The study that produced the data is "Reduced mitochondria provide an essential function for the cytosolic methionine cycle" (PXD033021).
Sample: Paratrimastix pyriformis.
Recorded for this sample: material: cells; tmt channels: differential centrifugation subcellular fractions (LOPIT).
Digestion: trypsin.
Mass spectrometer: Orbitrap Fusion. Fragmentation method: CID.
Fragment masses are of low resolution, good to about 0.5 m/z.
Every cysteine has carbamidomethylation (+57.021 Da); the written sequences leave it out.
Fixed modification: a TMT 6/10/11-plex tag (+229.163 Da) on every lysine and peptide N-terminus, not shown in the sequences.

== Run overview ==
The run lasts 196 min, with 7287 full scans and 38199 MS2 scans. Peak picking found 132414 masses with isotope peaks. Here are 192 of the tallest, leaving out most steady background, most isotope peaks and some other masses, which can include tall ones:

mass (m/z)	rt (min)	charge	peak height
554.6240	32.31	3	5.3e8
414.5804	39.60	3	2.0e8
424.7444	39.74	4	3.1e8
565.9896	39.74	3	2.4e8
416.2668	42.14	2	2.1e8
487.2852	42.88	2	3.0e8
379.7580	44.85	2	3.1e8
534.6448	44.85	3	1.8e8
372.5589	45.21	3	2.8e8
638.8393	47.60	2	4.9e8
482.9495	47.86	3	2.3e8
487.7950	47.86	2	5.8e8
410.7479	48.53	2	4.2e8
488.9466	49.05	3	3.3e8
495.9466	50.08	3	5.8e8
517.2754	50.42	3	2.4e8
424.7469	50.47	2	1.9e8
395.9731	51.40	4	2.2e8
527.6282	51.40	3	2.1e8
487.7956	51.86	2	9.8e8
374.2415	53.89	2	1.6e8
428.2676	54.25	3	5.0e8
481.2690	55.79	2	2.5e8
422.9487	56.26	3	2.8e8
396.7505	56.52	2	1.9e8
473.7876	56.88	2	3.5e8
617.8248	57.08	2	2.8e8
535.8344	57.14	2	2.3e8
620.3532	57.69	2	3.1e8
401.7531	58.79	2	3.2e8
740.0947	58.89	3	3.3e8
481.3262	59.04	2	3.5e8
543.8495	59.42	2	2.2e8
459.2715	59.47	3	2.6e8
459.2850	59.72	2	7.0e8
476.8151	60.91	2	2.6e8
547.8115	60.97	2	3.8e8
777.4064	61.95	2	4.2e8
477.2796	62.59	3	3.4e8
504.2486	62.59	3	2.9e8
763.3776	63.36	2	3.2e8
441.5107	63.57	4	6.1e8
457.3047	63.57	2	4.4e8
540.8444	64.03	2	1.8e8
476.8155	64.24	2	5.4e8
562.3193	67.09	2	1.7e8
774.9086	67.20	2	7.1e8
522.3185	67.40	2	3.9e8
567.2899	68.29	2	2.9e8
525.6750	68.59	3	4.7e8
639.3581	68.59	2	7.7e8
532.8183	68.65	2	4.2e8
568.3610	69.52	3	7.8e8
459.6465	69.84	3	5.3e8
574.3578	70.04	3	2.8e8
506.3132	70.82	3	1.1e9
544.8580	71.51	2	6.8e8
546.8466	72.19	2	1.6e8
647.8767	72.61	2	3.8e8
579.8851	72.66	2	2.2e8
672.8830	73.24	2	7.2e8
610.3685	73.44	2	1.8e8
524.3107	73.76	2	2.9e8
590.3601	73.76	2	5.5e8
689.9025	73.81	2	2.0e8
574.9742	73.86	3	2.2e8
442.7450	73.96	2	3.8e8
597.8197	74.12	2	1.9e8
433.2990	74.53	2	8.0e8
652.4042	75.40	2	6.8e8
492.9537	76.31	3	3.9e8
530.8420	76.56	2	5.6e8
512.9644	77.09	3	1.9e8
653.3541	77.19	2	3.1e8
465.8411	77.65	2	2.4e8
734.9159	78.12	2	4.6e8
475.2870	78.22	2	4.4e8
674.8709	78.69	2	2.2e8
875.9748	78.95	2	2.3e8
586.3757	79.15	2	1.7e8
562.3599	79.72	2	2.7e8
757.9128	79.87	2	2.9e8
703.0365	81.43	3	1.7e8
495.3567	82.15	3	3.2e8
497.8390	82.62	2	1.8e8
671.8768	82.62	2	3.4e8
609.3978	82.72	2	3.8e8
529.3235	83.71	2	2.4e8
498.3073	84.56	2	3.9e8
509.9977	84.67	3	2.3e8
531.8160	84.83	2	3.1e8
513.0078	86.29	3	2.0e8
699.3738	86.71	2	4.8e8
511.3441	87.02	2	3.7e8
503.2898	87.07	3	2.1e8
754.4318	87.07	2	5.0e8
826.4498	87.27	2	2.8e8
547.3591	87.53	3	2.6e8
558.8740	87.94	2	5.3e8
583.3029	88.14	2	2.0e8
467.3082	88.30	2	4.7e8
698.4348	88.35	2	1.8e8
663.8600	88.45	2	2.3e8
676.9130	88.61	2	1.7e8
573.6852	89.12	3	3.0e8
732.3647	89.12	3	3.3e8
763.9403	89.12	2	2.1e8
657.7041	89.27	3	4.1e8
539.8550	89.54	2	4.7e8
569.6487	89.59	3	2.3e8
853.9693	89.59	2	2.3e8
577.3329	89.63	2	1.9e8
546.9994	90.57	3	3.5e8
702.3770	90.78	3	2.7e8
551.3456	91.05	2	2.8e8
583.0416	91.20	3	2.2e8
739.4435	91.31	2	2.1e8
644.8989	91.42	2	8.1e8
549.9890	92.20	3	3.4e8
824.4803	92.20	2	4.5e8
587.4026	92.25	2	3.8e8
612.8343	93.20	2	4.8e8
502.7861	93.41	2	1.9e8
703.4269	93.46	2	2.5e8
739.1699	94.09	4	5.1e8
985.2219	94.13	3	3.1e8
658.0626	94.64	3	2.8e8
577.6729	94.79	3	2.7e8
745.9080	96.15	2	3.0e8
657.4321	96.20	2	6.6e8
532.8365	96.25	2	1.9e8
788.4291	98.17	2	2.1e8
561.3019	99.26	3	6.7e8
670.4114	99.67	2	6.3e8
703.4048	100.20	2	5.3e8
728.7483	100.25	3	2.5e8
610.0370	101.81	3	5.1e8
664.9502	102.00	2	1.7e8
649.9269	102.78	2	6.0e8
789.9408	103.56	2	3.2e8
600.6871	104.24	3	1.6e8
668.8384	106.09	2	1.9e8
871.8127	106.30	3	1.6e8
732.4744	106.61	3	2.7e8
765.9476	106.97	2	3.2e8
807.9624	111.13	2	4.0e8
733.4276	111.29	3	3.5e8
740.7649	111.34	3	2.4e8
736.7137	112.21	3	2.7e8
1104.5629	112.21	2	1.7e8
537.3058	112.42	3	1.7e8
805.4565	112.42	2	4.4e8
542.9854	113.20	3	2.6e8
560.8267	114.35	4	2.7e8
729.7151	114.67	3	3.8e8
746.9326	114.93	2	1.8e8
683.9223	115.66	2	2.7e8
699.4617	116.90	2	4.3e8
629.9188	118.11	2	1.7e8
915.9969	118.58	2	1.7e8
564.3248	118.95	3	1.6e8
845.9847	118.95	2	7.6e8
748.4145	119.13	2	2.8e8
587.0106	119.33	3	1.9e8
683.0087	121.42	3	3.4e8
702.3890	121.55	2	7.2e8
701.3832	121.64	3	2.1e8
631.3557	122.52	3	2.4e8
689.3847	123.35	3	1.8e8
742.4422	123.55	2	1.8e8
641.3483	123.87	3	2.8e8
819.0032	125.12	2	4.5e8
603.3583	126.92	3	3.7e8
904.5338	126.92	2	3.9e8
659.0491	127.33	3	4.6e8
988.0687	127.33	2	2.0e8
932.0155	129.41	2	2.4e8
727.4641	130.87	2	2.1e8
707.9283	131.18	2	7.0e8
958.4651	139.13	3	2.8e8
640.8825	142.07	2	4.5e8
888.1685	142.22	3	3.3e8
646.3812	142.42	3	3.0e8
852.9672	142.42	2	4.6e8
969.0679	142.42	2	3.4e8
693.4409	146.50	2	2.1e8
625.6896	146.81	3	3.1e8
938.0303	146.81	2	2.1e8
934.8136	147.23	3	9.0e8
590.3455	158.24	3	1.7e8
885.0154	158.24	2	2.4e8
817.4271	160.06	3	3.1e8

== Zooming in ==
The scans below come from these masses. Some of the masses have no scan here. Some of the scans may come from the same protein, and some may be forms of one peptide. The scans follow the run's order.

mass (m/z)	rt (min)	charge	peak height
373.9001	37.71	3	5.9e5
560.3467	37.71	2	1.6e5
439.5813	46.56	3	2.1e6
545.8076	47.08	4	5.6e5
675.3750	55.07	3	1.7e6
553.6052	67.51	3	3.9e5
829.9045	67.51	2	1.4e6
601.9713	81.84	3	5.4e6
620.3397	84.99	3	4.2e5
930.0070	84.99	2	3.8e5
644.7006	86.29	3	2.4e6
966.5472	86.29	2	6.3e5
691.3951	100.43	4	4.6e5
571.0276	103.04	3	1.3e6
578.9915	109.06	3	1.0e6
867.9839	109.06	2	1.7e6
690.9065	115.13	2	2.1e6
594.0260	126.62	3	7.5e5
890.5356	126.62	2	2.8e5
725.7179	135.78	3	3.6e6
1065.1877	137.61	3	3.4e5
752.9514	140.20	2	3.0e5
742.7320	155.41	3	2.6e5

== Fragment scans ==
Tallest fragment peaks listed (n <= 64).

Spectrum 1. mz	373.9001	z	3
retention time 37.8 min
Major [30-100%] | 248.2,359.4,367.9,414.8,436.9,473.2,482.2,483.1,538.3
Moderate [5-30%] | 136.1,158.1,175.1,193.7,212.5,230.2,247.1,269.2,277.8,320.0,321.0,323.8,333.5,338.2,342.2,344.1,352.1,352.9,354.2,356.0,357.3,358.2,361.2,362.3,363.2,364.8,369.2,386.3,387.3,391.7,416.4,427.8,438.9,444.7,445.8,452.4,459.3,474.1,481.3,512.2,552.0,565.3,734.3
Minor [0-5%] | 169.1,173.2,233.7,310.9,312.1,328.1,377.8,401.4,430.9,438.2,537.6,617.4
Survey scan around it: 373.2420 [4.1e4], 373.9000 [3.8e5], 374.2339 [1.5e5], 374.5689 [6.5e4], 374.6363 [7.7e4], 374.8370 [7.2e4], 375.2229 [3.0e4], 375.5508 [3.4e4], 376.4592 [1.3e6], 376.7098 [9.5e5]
Candidate sequences:
1) RPVTVYR (prob. 0.99)
Peak assignments: 175.1 = y1+; 338.2 = y2+; 538.3 = y4+; 734.3 = y6+; 386.3 = b1+; 193.7 = b1++; 342.2 = b4++; 391.7 = b5++; 473.2 = b6++; 158.1 = y1-NH3+; 565.3 = b3-NH3+; 358.2 = a1+; 136.1 = imm. Y

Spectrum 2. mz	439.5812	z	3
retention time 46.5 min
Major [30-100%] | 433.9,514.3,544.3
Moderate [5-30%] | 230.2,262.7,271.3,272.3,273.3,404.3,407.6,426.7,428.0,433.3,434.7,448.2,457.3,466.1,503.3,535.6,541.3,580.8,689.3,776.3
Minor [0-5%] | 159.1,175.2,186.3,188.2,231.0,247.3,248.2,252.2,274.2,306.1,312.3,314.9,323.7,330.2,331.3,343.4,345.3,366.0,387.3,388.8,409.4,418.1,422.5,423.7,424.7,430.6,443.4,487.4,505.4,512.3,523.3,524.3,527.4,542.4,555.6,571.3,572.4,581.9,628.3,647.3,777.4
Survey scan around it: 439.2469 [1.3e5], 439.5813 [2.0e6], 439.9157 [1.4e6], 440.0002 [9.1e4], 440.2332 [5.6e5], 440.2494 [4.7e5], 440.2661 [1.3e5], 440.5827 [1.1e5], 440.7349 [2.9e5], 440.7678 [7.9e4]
Candidate sequences: unassigned

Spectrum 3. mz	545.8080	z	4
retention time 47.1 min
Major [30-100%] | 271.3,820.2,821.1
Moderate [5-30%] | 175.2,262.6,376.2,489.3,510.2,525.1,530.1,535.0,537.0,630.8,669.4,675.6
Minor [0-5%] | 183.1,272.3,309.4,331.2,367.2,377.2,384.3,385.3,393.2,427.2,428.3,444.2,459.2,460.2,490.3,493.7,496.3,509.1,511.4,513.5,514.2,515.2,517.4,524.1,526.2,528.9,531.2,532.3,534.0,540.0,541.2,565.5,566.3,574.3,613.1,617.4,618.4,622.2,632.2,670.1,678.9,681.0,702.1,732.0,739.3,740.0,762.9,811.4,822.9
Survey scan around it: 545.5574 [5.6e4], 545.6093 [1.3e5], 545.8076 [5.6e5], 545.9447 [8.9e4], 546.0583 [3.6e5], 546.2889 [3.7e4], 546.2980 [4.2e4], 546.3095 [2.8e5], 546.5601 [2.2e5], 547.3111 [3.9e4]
Candidate sequences:
1) GATATATATRPGAPADPIRR (prob. 0.95)
Peak assignments: 175.2 = y1+; 271.3 = y4++; 740.0 = y14++; 678.9 = b13++; 820.2 = b16++

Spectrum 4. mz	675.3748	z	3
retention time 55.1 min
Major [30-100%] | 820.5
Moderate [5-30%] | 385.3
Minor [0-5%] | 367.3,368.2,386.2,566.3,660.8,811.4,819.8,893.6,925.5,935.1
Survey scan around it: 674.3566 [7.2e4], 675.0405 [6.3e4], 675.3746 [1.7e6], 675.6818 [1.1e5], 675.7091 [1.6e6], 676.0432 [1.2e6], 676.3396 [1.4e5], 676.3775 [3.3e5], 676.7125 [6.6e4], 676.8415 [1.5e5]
Candidate sequences:
1) GATATATATRPGAPADPIR (prob. 0.60)
Peak assignments: 385.3 = y3+; 893.6 = y9+; 566.3 = b10++; 820.5 = b16++; 925.5 = b18++; 367.3 = y3-H2O+; 386.2 = y3+ isotope

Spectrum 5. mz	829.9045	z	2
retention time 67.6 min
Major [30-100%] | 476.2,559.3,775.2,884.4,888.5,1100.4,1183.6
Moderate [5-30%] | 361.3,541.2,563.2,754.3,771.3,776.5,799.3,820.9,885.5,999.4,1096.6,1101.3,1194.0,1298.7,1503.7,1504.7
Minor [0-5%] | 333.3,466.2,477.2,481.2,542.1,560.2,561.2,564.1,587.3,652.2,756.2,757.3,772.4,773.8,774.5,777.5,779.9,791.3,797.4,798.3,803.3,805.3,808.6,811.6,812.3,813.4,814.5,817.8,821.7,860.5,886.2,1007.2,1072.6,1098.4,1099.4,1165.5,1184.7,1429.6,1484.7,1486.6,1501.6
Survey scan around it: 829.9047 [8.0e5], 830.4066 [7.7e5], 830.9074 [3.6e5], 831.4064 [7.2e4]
Candidate sequences:
1) MDSPDIPDQQQR (prob. 0.99)
Peak assignments: 559.3 = y4+; 771.3 = y6+; 884.4 = y7+; 999.4 = y8+; 1096.6 = y9+; 1183.6 = y10+; 1298.7 = y11+; 361.3 = b1+; 476.2 = b2+; 563.2 = b3+; 775.2 = b5+; 888.5 = b6+; 1100.4 = b8+; 1484.7 = b11+; 541.2 = y4-H2O+; 754.3 = y6-NH3+; 1165.5 = y10-H2O+; 757.3 = b5-H2O+; 333.3 = a1+; 820.9 = prec-H2O++; 477.2 = b2+ isotope; 560.2 = y4+ isotope; 564.1 = b3+ isotope; 772.4 = y6+ isotope; 885.5 = y7+ isotope; 1101.3 = b8+ isotope; 1184.7 = y10+ isotope

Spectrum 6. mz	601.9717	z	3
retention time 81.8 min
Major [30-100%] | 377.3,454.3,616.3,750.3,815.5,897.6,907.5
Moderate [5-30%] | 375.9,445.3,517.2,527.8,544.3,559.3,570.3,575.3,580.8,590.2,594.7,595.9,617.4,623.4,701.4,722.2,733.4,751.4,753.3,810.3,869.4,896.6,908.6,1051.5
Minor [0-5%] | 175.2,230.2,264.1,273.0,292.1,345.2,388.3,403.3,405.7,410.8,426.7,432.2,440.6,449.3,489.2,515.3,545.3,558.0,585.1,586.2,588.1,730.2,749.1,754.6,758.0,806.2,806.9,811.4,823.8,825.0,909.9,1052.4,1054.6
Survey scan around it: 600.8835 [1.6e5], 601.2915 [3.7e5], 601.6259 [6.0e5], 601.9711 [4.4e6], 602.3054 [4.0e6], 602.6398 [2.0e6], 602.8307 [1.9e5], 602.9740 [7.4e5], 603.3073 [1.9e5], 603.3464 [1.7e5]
Candidate sequences:
1) DSGNFFPGHGGVLDR (prob. 0.99)
Peak assignments: 175.2 = y1+; 403.3 = y3+; 559.3 = y5+; 616.3 = y6+; 753.3 = y7+; 377.3 = y7++; 810.3 = y8+; 405.7 = y8++; 907.5 = y9+; 454.3 = y9++; 1054.6 = y10+; 527.8 = y10++; 345.2 = b1+; 432.2 = b2+; 489.2 = b3+; 750.3 = b5+; 897.6 = b6+; 1051.5 = b8+; 594.7 = b9++; 623.4 = b10++; 701.4 = b12++; 758.0 = b13++; 815.5 = b14++; 273.0 = y2-NH3+; 445.3 = y9-H2O++; 517.2 = b8-H2O++; 575.3 = a4+; 869.4 = a6+; 595.9 = prec-H2O+++; 617.4 = y6+ isotope; 751.4 = b5+ isotope; 811.4 = y8+ isotope; 908.6 = y9+ isotope; 1052.4 = b8+ isotope

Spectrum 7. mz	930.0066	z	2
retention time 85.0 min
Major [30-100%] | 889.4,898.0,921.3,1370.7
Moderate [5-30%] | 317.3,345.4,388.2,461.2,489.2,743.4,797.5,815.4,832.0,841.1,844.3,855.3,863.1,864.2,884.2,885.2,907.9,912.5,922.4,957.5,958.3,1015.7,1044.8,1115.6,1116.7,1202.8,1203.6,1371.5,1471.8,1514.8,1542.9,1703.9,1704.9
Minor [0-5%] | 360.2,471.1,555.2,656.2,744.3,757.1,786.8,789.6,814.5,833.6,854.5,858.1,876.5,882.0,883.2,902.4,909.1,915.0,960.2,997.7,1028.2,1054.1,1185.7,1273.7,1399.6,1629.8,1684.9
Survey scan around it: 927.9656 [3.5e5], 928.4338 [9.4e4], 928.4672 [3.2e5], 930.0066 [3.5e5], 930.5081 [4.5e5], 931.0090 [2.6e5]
Candidate sequences:
1) SATPASASLTSPVDAVR (prob. 0.99)
Peak assignments: 345.4 = y3+; 743.4 = y7+; 957.5 = y9+; 1115.6 = y11+; 1202.8 = y12+; 1273.7 = y13+; 1370.7 = y14+; 1471.8 = y15+; 1542.9 = y16+; 317.3 = b1+; 388.2 = b2+; 489.2 = b3+; 815.4 = b7+; 902.4 = b8+; 1015.7 = b9+; 1116.7 = b10+; 1514.8 = b14+; 1684.9 = b16+; 797.5 = b7-H2O+; 997.7 = b9-H2O+; 921.3 = prec-H2O++

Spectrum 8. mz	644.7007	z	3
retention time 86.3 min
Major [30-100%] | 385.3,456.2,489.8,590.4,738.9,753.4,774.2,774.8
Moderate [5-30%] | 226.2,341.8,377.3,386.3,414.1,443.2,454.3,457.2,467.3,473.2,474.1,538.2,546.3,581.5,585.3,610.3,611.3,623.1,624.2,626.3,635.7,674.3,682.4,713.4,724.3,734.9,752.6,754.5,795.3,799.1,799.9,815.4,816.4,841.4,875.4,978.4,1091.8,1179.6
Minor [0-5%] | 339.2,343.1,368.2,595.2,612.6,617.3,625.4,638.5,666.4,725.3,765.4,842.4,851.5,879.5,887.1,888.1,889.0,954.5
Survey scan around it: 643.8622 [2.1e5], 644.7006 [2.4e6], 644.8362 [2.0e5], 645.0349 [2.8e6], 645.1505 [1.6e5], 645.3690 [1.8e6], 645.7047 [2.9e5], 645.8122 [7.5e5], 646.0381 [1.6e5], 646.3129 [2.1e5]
Candidate sequences:
1) AAAPAAAPGALQAGEAPLR (prob. 0.99)
Peak assignments: 385.3 = y3+; 456.2 = y4+; 585.3 = y5+; 713.4 = y7+; 841.4 = y8+; 954.5 = y9+; 1179.6 = y12+; 590.4 = y12++; 626.3 = y13++; 443.2 = b3+; 611.3 = b5+; 682.4 = b6+; 341.8 = b6++; 753.4 = b7+; 377.3 = b7++; 454.3 = b9++; 978.4 = b10+; 489.8 = b10++; 546.3 = b11++; 610.3 = b12++; 674.3 = b14++; 738.9 = b15++; 774.2 = b16++; 368.2 = y3-NH3+; 765.4 = b16-H2O++; 386.3 = y3+ isotope; 457.2 = y4+ isotope; 754.5 = b7+ isotope; 842.4 = y8+ isotope

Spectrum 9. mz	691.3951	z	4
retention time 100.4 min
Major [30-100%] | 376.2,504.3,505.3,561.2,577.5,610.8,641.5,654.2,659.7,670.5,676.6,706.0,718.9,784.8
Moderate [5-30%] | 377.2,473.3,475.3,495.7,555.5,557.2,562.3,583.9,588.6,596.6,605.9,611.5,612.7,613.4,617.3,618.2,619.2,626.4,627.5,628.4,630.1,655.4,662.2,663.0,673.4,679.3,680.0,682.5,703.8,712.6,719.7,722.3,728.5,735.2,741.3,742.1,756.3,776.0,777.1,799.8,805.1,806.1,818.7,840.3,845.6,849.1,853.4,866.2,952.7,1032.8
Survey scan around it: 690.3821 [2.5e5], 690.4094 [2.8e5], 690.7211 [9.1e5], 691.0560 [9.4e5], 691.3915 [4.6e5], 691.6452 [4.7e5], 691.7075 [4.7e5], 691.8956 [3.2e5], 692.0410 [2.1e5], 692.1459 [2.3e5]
Candidate sequences:
1) VVIIPDDNDAAADAPKPEPK (prob. 0.99)
Peak assignments: 376.2 = y1+; 473.3 = y2+; 577.5 = y6++; 670.5 = y8++; 706.0 = y9++; 641.5 = b10++; 676.6 = b11++; 712.6 = b12++; 1032.8 = b16++

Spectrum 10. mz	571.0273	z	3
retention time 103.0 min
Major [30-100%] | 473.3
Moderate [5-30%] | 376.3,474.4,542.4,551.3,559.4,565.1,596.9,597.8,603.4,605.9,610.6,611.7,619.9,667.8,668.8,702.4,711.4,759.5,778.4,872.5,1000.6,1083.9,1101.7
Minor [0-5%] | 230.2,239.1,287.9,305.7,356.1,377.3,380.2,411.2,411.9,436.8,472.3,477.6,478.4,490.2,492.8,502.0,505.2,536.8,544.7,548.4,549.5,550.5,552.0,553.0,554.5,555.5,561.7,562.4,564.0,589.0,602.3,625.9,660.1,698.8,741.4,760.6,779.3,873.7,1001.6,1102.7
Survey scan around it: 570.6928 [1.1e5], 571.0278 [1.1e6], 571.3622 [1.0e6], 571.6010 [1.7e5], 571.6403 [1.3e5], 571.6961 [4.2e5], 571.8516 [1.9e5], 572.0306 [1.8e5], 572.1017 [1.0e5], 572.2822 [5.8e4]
Candidate sequences:
1) FLIVGLQTHPK (prob. 0.99)
Peak assignments: 376.3 = y1+; 473.3 = y2+; 305.7 = y3++; 711.4 = y4+; 505.2 = y7++; 490.2 = b2+; 603.4 = b3+; 702.4 = b4+; 759.5 = b5+; 380.2 = b5++; 872.5 = b6+; 436.8 = b6++; 1000.6 = b7+; 1101.7 = b8+; 551.3 = b8++; 619.9 = b9++; 472.3 = b2-H2O+; 565.1 = prec-H2O+++; 474.4 = y2+ isotope; 760.6 = b5+ isotope; 873.7 = b6+ isotope; 1001.6 = b7+ isotope; 1102.7 = b8+ isotope

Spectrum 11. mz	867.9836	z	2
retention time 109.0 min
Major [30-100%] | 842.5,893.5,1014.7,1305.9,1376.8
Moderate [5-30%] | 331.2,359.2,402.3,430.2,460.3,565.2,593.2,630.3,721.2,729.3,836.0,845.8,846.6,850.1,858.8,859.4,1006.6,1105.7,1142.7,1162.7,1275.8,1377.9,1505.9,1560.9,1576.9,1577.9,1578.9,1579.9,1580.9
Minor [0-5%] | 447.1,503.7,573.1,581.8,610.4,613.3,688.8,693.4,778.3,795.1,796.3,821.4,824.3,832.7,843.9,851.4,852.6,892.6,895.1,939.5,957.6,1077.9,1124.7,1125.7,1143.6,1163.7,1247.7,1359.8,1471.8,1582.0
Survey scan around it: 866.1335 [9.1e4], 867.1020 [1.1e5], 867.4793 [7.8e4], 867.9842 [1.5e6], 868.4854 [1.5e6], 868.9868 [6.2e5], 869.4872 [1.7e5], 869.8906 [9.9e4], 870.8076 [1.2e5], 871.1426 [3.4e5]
Candidate sequences:
1) EAYQGDLVGITLAR (prob. 0.99)
Peak assignments: 460.3 = y4+; 630.3 = y6+; 842.5 = y8+; 957.6 = y9+; 1014.7 = y10+; 1142.7 = y11+; 1305.9 = y12+; 1376.8 = y13+; 430.2 = b2+; 593.2 = b3+; 721.2 = b4+; 778.3 = b5+; 893.5 = b6+; 1006.6 = b7+; 1105.7 = b8+; 1162.7 = b9+; 1275.8 = b10+; 1560.9 = b13+; 939.5 = y9-H2O+; 1124.7 = y11-H2O+; 1125.7 = y11-NH3+; 1471.8 = b12-H2O+; 331.2 = a1+; 402.3 = a2+; 565.2 = a3+; 693.4 = a4+; 1247.7 = a10+; 359.2 = b1+ or y3+; 858.8 = prec-H2O++; 1143.6 = y11+ isotope; 1163.7 = b9+ isotope; 1377.9 = y13+ isotope

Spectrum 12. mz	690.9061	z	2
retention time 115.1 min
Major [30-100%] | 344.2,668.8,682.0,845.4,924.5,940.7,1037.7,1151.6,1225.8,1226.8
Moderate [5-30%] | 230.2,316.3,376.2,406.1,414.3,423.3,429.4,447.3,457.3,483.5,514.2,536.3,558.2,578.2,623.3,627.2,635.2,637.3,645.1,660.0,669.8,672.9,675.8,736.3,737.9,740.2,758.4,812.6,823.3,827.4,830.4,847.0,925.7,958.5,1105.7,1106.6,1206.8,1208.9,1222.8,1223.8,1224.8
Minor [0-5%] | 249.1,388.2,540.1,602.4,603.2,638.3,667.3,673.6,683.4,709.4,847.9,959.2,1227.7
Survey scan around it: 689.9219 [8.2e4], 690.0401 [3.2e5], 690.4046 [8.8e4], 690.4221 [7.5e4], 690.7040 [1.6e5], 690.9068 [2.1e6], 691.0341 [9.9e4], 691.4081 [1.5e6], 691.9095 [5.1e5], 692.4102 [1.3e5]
Candidate sequences:
1) NLTSLSIFTR (prob. 0.99)
Peak assignments: 423.3 = y3+; 536.3 = y4+; 623.3 = y5+; 736.3 = y6+; 823.3 = y7+; 924.5 = y8+; 1037.7 = y9+; 344.2 = b1+; 457.3 = b2+; 558.2 = b3+; 758.4 = b5+; 845.4 = b6+; 958.5 = b7+; 1105.7 = b8+; 1206.8 = b9+; 406.1 = y3-NH3+; 627.2 = b4-H2O+; 827.4 = b6-H2O+; 940.7 = b7-H2O+; 316.3 = a1+; 429.4 = a2+; 682.0 = prec-H2O++; 925.7 = y8+ isotope; 1106.6 = b8+ isotope

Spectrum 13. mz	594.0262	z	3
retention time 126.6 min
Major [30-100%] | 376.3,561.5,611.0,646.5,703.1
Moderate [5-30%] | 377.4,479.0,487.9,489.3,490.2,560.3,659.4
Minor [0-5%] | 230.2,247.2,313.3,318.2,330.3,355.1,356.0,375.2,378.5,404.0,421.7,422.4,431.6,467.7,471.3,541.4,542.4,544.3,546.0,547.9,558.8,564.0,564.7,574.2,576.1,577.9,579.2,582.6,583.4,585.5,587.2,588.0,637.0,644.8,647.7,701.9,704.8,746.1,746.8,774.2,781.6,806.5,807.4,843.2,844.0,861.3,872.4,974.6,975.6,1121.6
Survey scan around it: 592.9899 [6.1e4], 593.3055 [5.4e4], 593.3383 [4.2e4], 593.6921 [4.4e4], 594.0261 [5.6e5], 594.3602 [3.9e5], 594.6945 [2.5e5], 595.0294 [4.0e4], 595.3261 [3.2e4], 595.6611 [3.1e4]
Candidate sequences:
1) SQVTESLFVALK (prob. 0.99)
Peak assignments: 376.3 = y1+; 489.3 = y2+; 560.3 = y3+; 659.4 = y4+; 806.5 = y5+; 404.0 = y5++; 974.6 = b7+; 487.9 = b7++; 561.5 = b8++; 611.0 = b9++; 646.5 = b10++; 703.1 = b11++; 471.3 = y2-H2O+; 542.4 = y3-H2O+; 422.4 = b6-H2O++; 479.0 = b7-H2O++; 377.4 = y1+ isotope; 490.2 = y2+ isotope; 975.6 = b7+ isotope

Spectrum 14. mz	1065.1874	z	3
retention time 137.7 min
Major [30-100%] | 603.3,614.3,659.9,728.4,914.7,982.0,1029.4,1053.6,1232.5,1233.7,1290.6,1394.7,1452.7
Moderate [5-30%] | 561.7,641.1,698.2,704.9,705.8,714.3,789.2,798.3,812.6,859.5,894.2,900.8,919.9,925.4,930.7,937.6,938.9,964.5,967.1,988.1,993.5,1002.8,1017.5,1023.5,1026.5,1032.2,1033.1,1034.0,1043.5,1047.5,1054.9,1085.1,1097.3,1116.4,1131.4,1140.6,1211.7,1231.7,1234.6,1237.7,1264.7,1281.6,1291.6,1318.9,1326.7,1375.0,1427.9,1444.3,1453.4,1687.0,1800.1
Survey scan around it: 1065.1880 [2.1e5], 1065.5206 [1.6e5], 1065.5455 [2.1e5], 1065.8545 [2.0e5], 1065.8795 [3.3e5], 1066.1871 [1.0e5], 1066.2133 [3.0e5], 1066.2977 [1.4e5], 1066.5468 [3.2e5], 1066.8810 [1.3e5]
Candidate sequences:
1) AGGLGLNLQSADTCVIYDSDWNPQVDR (prob. 0.99)
Peak assignments: 614.3 = y5+; 728.4 = y6+; 914.7 = y7+; 1029.4 = y8+; 1116.4 = y9+; 1231.7 = y10+; 1394.7 = y11+; 812.6 = b7+; 1053.6 = b9+; 1211.7 = b11+; 1326.7 = b12+; 1427.9 = b13+; 714.3 = b13++; 1687.0 = b15+; 1800.1 = b16+; 900.8 = b16++; 982.0 = b17++; 1233.7 = b21++; 1290.6 = b22++; 1452.7 = b25++; 1281.6 = b22-H2O++; 925.4 = b8+ or y15-H2O++; 1140.6 = b10+ or b20++

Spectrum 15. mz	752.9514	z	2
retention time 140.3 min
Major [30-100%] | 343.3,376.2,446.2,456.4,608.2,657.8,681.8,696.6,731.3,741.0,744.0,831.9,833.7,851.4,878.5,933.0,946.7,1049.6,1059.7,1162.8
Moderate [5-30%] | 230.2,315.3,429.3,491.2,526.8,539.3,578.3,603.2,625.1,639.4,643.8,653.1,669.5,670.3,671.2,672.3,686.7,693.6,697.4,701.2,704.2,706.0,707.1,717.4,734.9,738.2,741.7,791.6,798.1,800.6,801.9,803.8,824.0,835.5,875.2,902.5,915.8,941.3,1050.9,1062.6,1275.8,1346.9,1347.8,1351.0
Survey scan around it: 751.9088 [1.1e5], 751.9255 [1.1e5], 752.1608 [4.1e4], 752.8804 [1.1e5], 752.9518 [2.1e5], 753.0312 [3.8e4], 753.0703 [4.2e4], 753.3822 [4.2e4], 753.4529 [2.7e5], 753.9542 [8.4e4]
Candidate sequences:
1) LIFTELIPSSR (prob. 0.99)
Peak assignments: 446.2 = y4+; 672.3 = y6+; 902.5 = y8+; 1049.6 = y9+; 1162.8 = y10+; 343.3 = b1+; 456.4 = b2+; 603.2 = b3+; 833.7 = b5+; 946.7 = b6+; 1059.7 = b7+; 429.3 = y4-NH3+; 315.3 = a1+; 744.0 = prec-H2O++

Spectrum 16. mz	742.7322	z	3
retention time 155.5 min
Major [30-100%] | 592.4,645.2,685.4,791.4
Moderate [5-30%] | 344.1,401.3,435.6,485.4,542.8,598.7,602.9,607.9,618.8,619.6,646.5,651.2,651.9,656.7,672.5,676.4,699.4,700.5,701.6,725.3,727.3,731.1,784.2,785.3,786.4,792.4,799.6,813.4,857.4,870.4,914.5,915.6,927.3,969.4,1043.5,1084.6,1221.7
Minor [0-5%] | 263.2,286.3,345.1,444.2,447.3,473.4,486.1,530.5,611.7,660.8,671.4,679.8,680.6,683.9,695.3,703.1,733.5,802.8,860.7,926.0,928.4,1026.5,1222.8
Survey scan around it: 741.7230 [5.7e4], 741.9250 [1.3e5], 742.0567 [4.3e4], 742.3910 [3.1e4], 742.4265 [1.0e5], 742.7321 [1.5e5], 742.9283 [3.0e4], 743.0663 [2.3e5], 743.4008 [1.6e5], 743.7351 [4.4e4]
Candidate sequences:
1) PWNTAAVDVEGLVPLMER (prob. 0.99)
Peak assignments: 645.2 = y5+; 857.4 = y7+; 914.5 = y8+; 1043.5 = y9+; 870.4 = b6+; 969.4 = b7+; 1084.6 = b8+; 542.8 = b8++; 592.4 = b9++; 656.7 = b10++; 685.4 = b11++; 791.4 = b13++; 727.3 = y6-NH3+; 676.4 = b11-H2O++; 915.6 = y8+ isotope

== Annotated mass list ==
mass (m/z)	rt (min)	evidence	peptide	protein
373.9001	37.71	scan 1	RPVTVYR	SWI/SNF chromatin-remodeling complex subunit snf22 (A0ABQ8UT29)
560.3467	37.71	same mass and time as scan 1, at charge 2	RPVTVYR	SWI/SNF chromatin-remodeling complex subunit snf22 (A0ABQ8UT29)
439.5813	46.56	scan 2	no label	-
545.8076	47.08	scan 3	GATATATATRPGAPADPIRR	Translation elongation factor 1-alpha (A0ABQ8UT54)
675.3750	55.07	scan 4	GATATATATRPGAPADPIR (uncertain)	Translation elongation factor 1-alpha (A0ABQ8UT54), if the peptide is right
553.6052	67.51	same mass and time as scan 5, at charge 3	MDSPDIPDQQQR	Translation elongation factor 1-alpha (A0ABQ8UT54)
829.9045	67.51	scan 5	MDSPDIPDQQQR	Translation elongation factor 1-alpha (A0ABQ8UT54)
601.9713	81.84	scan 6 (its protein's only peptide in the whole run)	DSGNFFPGHGGVLDR	Phosphatidate cytidylyltransferase (A0ABQ8UPR3) (rests on one peptide)
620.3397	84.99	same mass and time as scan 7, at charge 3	SATPASASLTSPVDAVR	SWI/SNF chromatin-remodeling complex subunit snf22 (A0ABQ8UT29)
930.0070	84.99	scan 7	SATPASASLTSPVDAVR	SWI/SNF chromatin-remodeling complex subunit snf22 (A0ABQ8UT29)
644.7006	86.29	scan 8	AAAPAAAPGALQAGEAPLR	Methyltransferase domain-containing protein (A0ABQ8UNI1)
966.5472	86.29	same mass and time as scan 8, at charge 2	AAAPAAAPGALQAGEAPLR	Methyltransferase domain-containing protein (A0ABQ8UNI1)
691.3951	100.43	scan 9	VVIIPDDNDAAADAPKPEPK	SWI/SNF chromatin-remodeling complex subunit snf22 (A0ABQ8UT29)
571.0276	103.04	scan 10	FLIVGLQTHPK	Translation elongation factor 1-alpha (A0ABQ8UT54)
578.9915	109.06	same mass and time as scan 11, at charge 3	EAYQGDLVGITLAR	Translation elongation factor 1-alpha (A0ABQ8UT54)
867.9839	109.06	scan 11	EAYQGDLVGITLAR	Translation elongation factor 1-alpha (A0ABQ8UT54)
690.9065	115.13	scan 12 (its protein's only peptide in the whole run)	NLTSLSIFTR	Uncharacterized protein (A0ABQ8UBX1) (rests on one peptide)
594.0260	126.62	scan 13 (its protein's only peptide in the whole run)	SQVTESLFVALK	mRNA 5'-phosphatase (A0ABQ8UN10) (rests on one peptide)
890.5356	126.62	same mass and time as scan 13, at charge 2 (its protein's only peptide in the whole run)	SQVTESLFVALK	mRNA 5'-phosphatase (A0ABQ8UN10) (rests on one peptide)
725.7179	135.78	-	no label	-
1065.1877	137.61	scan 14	AGGLGLNLQSADTCVIYDSDWNPQVDR	SWI/SNF chromatin-remodeling complex subunit snf22 (A0ABQ8UT29)
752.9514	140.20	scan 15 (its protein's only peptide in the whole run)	LIFTELIPSSR	Adhesin-like protein (A0ABQ8UE85) (rests on one peptide)
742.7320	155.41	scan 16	PWNTAAVDVEGLVPLMER	Methyltransferase domain-containing protein (A0ABQ8UNI1)

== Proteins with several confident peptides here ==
- Scans 1, 7, 9 and 14: 4 peptides of SWI/SNF chromatin-remodeling complex subunit snf22 (PAPYR_3958, A0ABQ8UT29). These scans cover residues 1065-1091, 1104-1110, 1637-1653 and 1936-1955 of its 2025 residues.
- Scans 3, 5, 10 and 11: 4 peptides of Translation elongation factor 1-alpha (PAPYR_2091, A0ABQ8UT54). These scans cover residues 37-47, 211-222, 462-475 and 664-683 of its 829 residues. Scan 4 may belong here too.
- Scans 8 and 16: 2 peptides of Methyltransferase domain-containing protein (PAPYR_4292, A0ABQ8UNI1). These scans cover residues 559-577 and 853-870 of its 887 residues.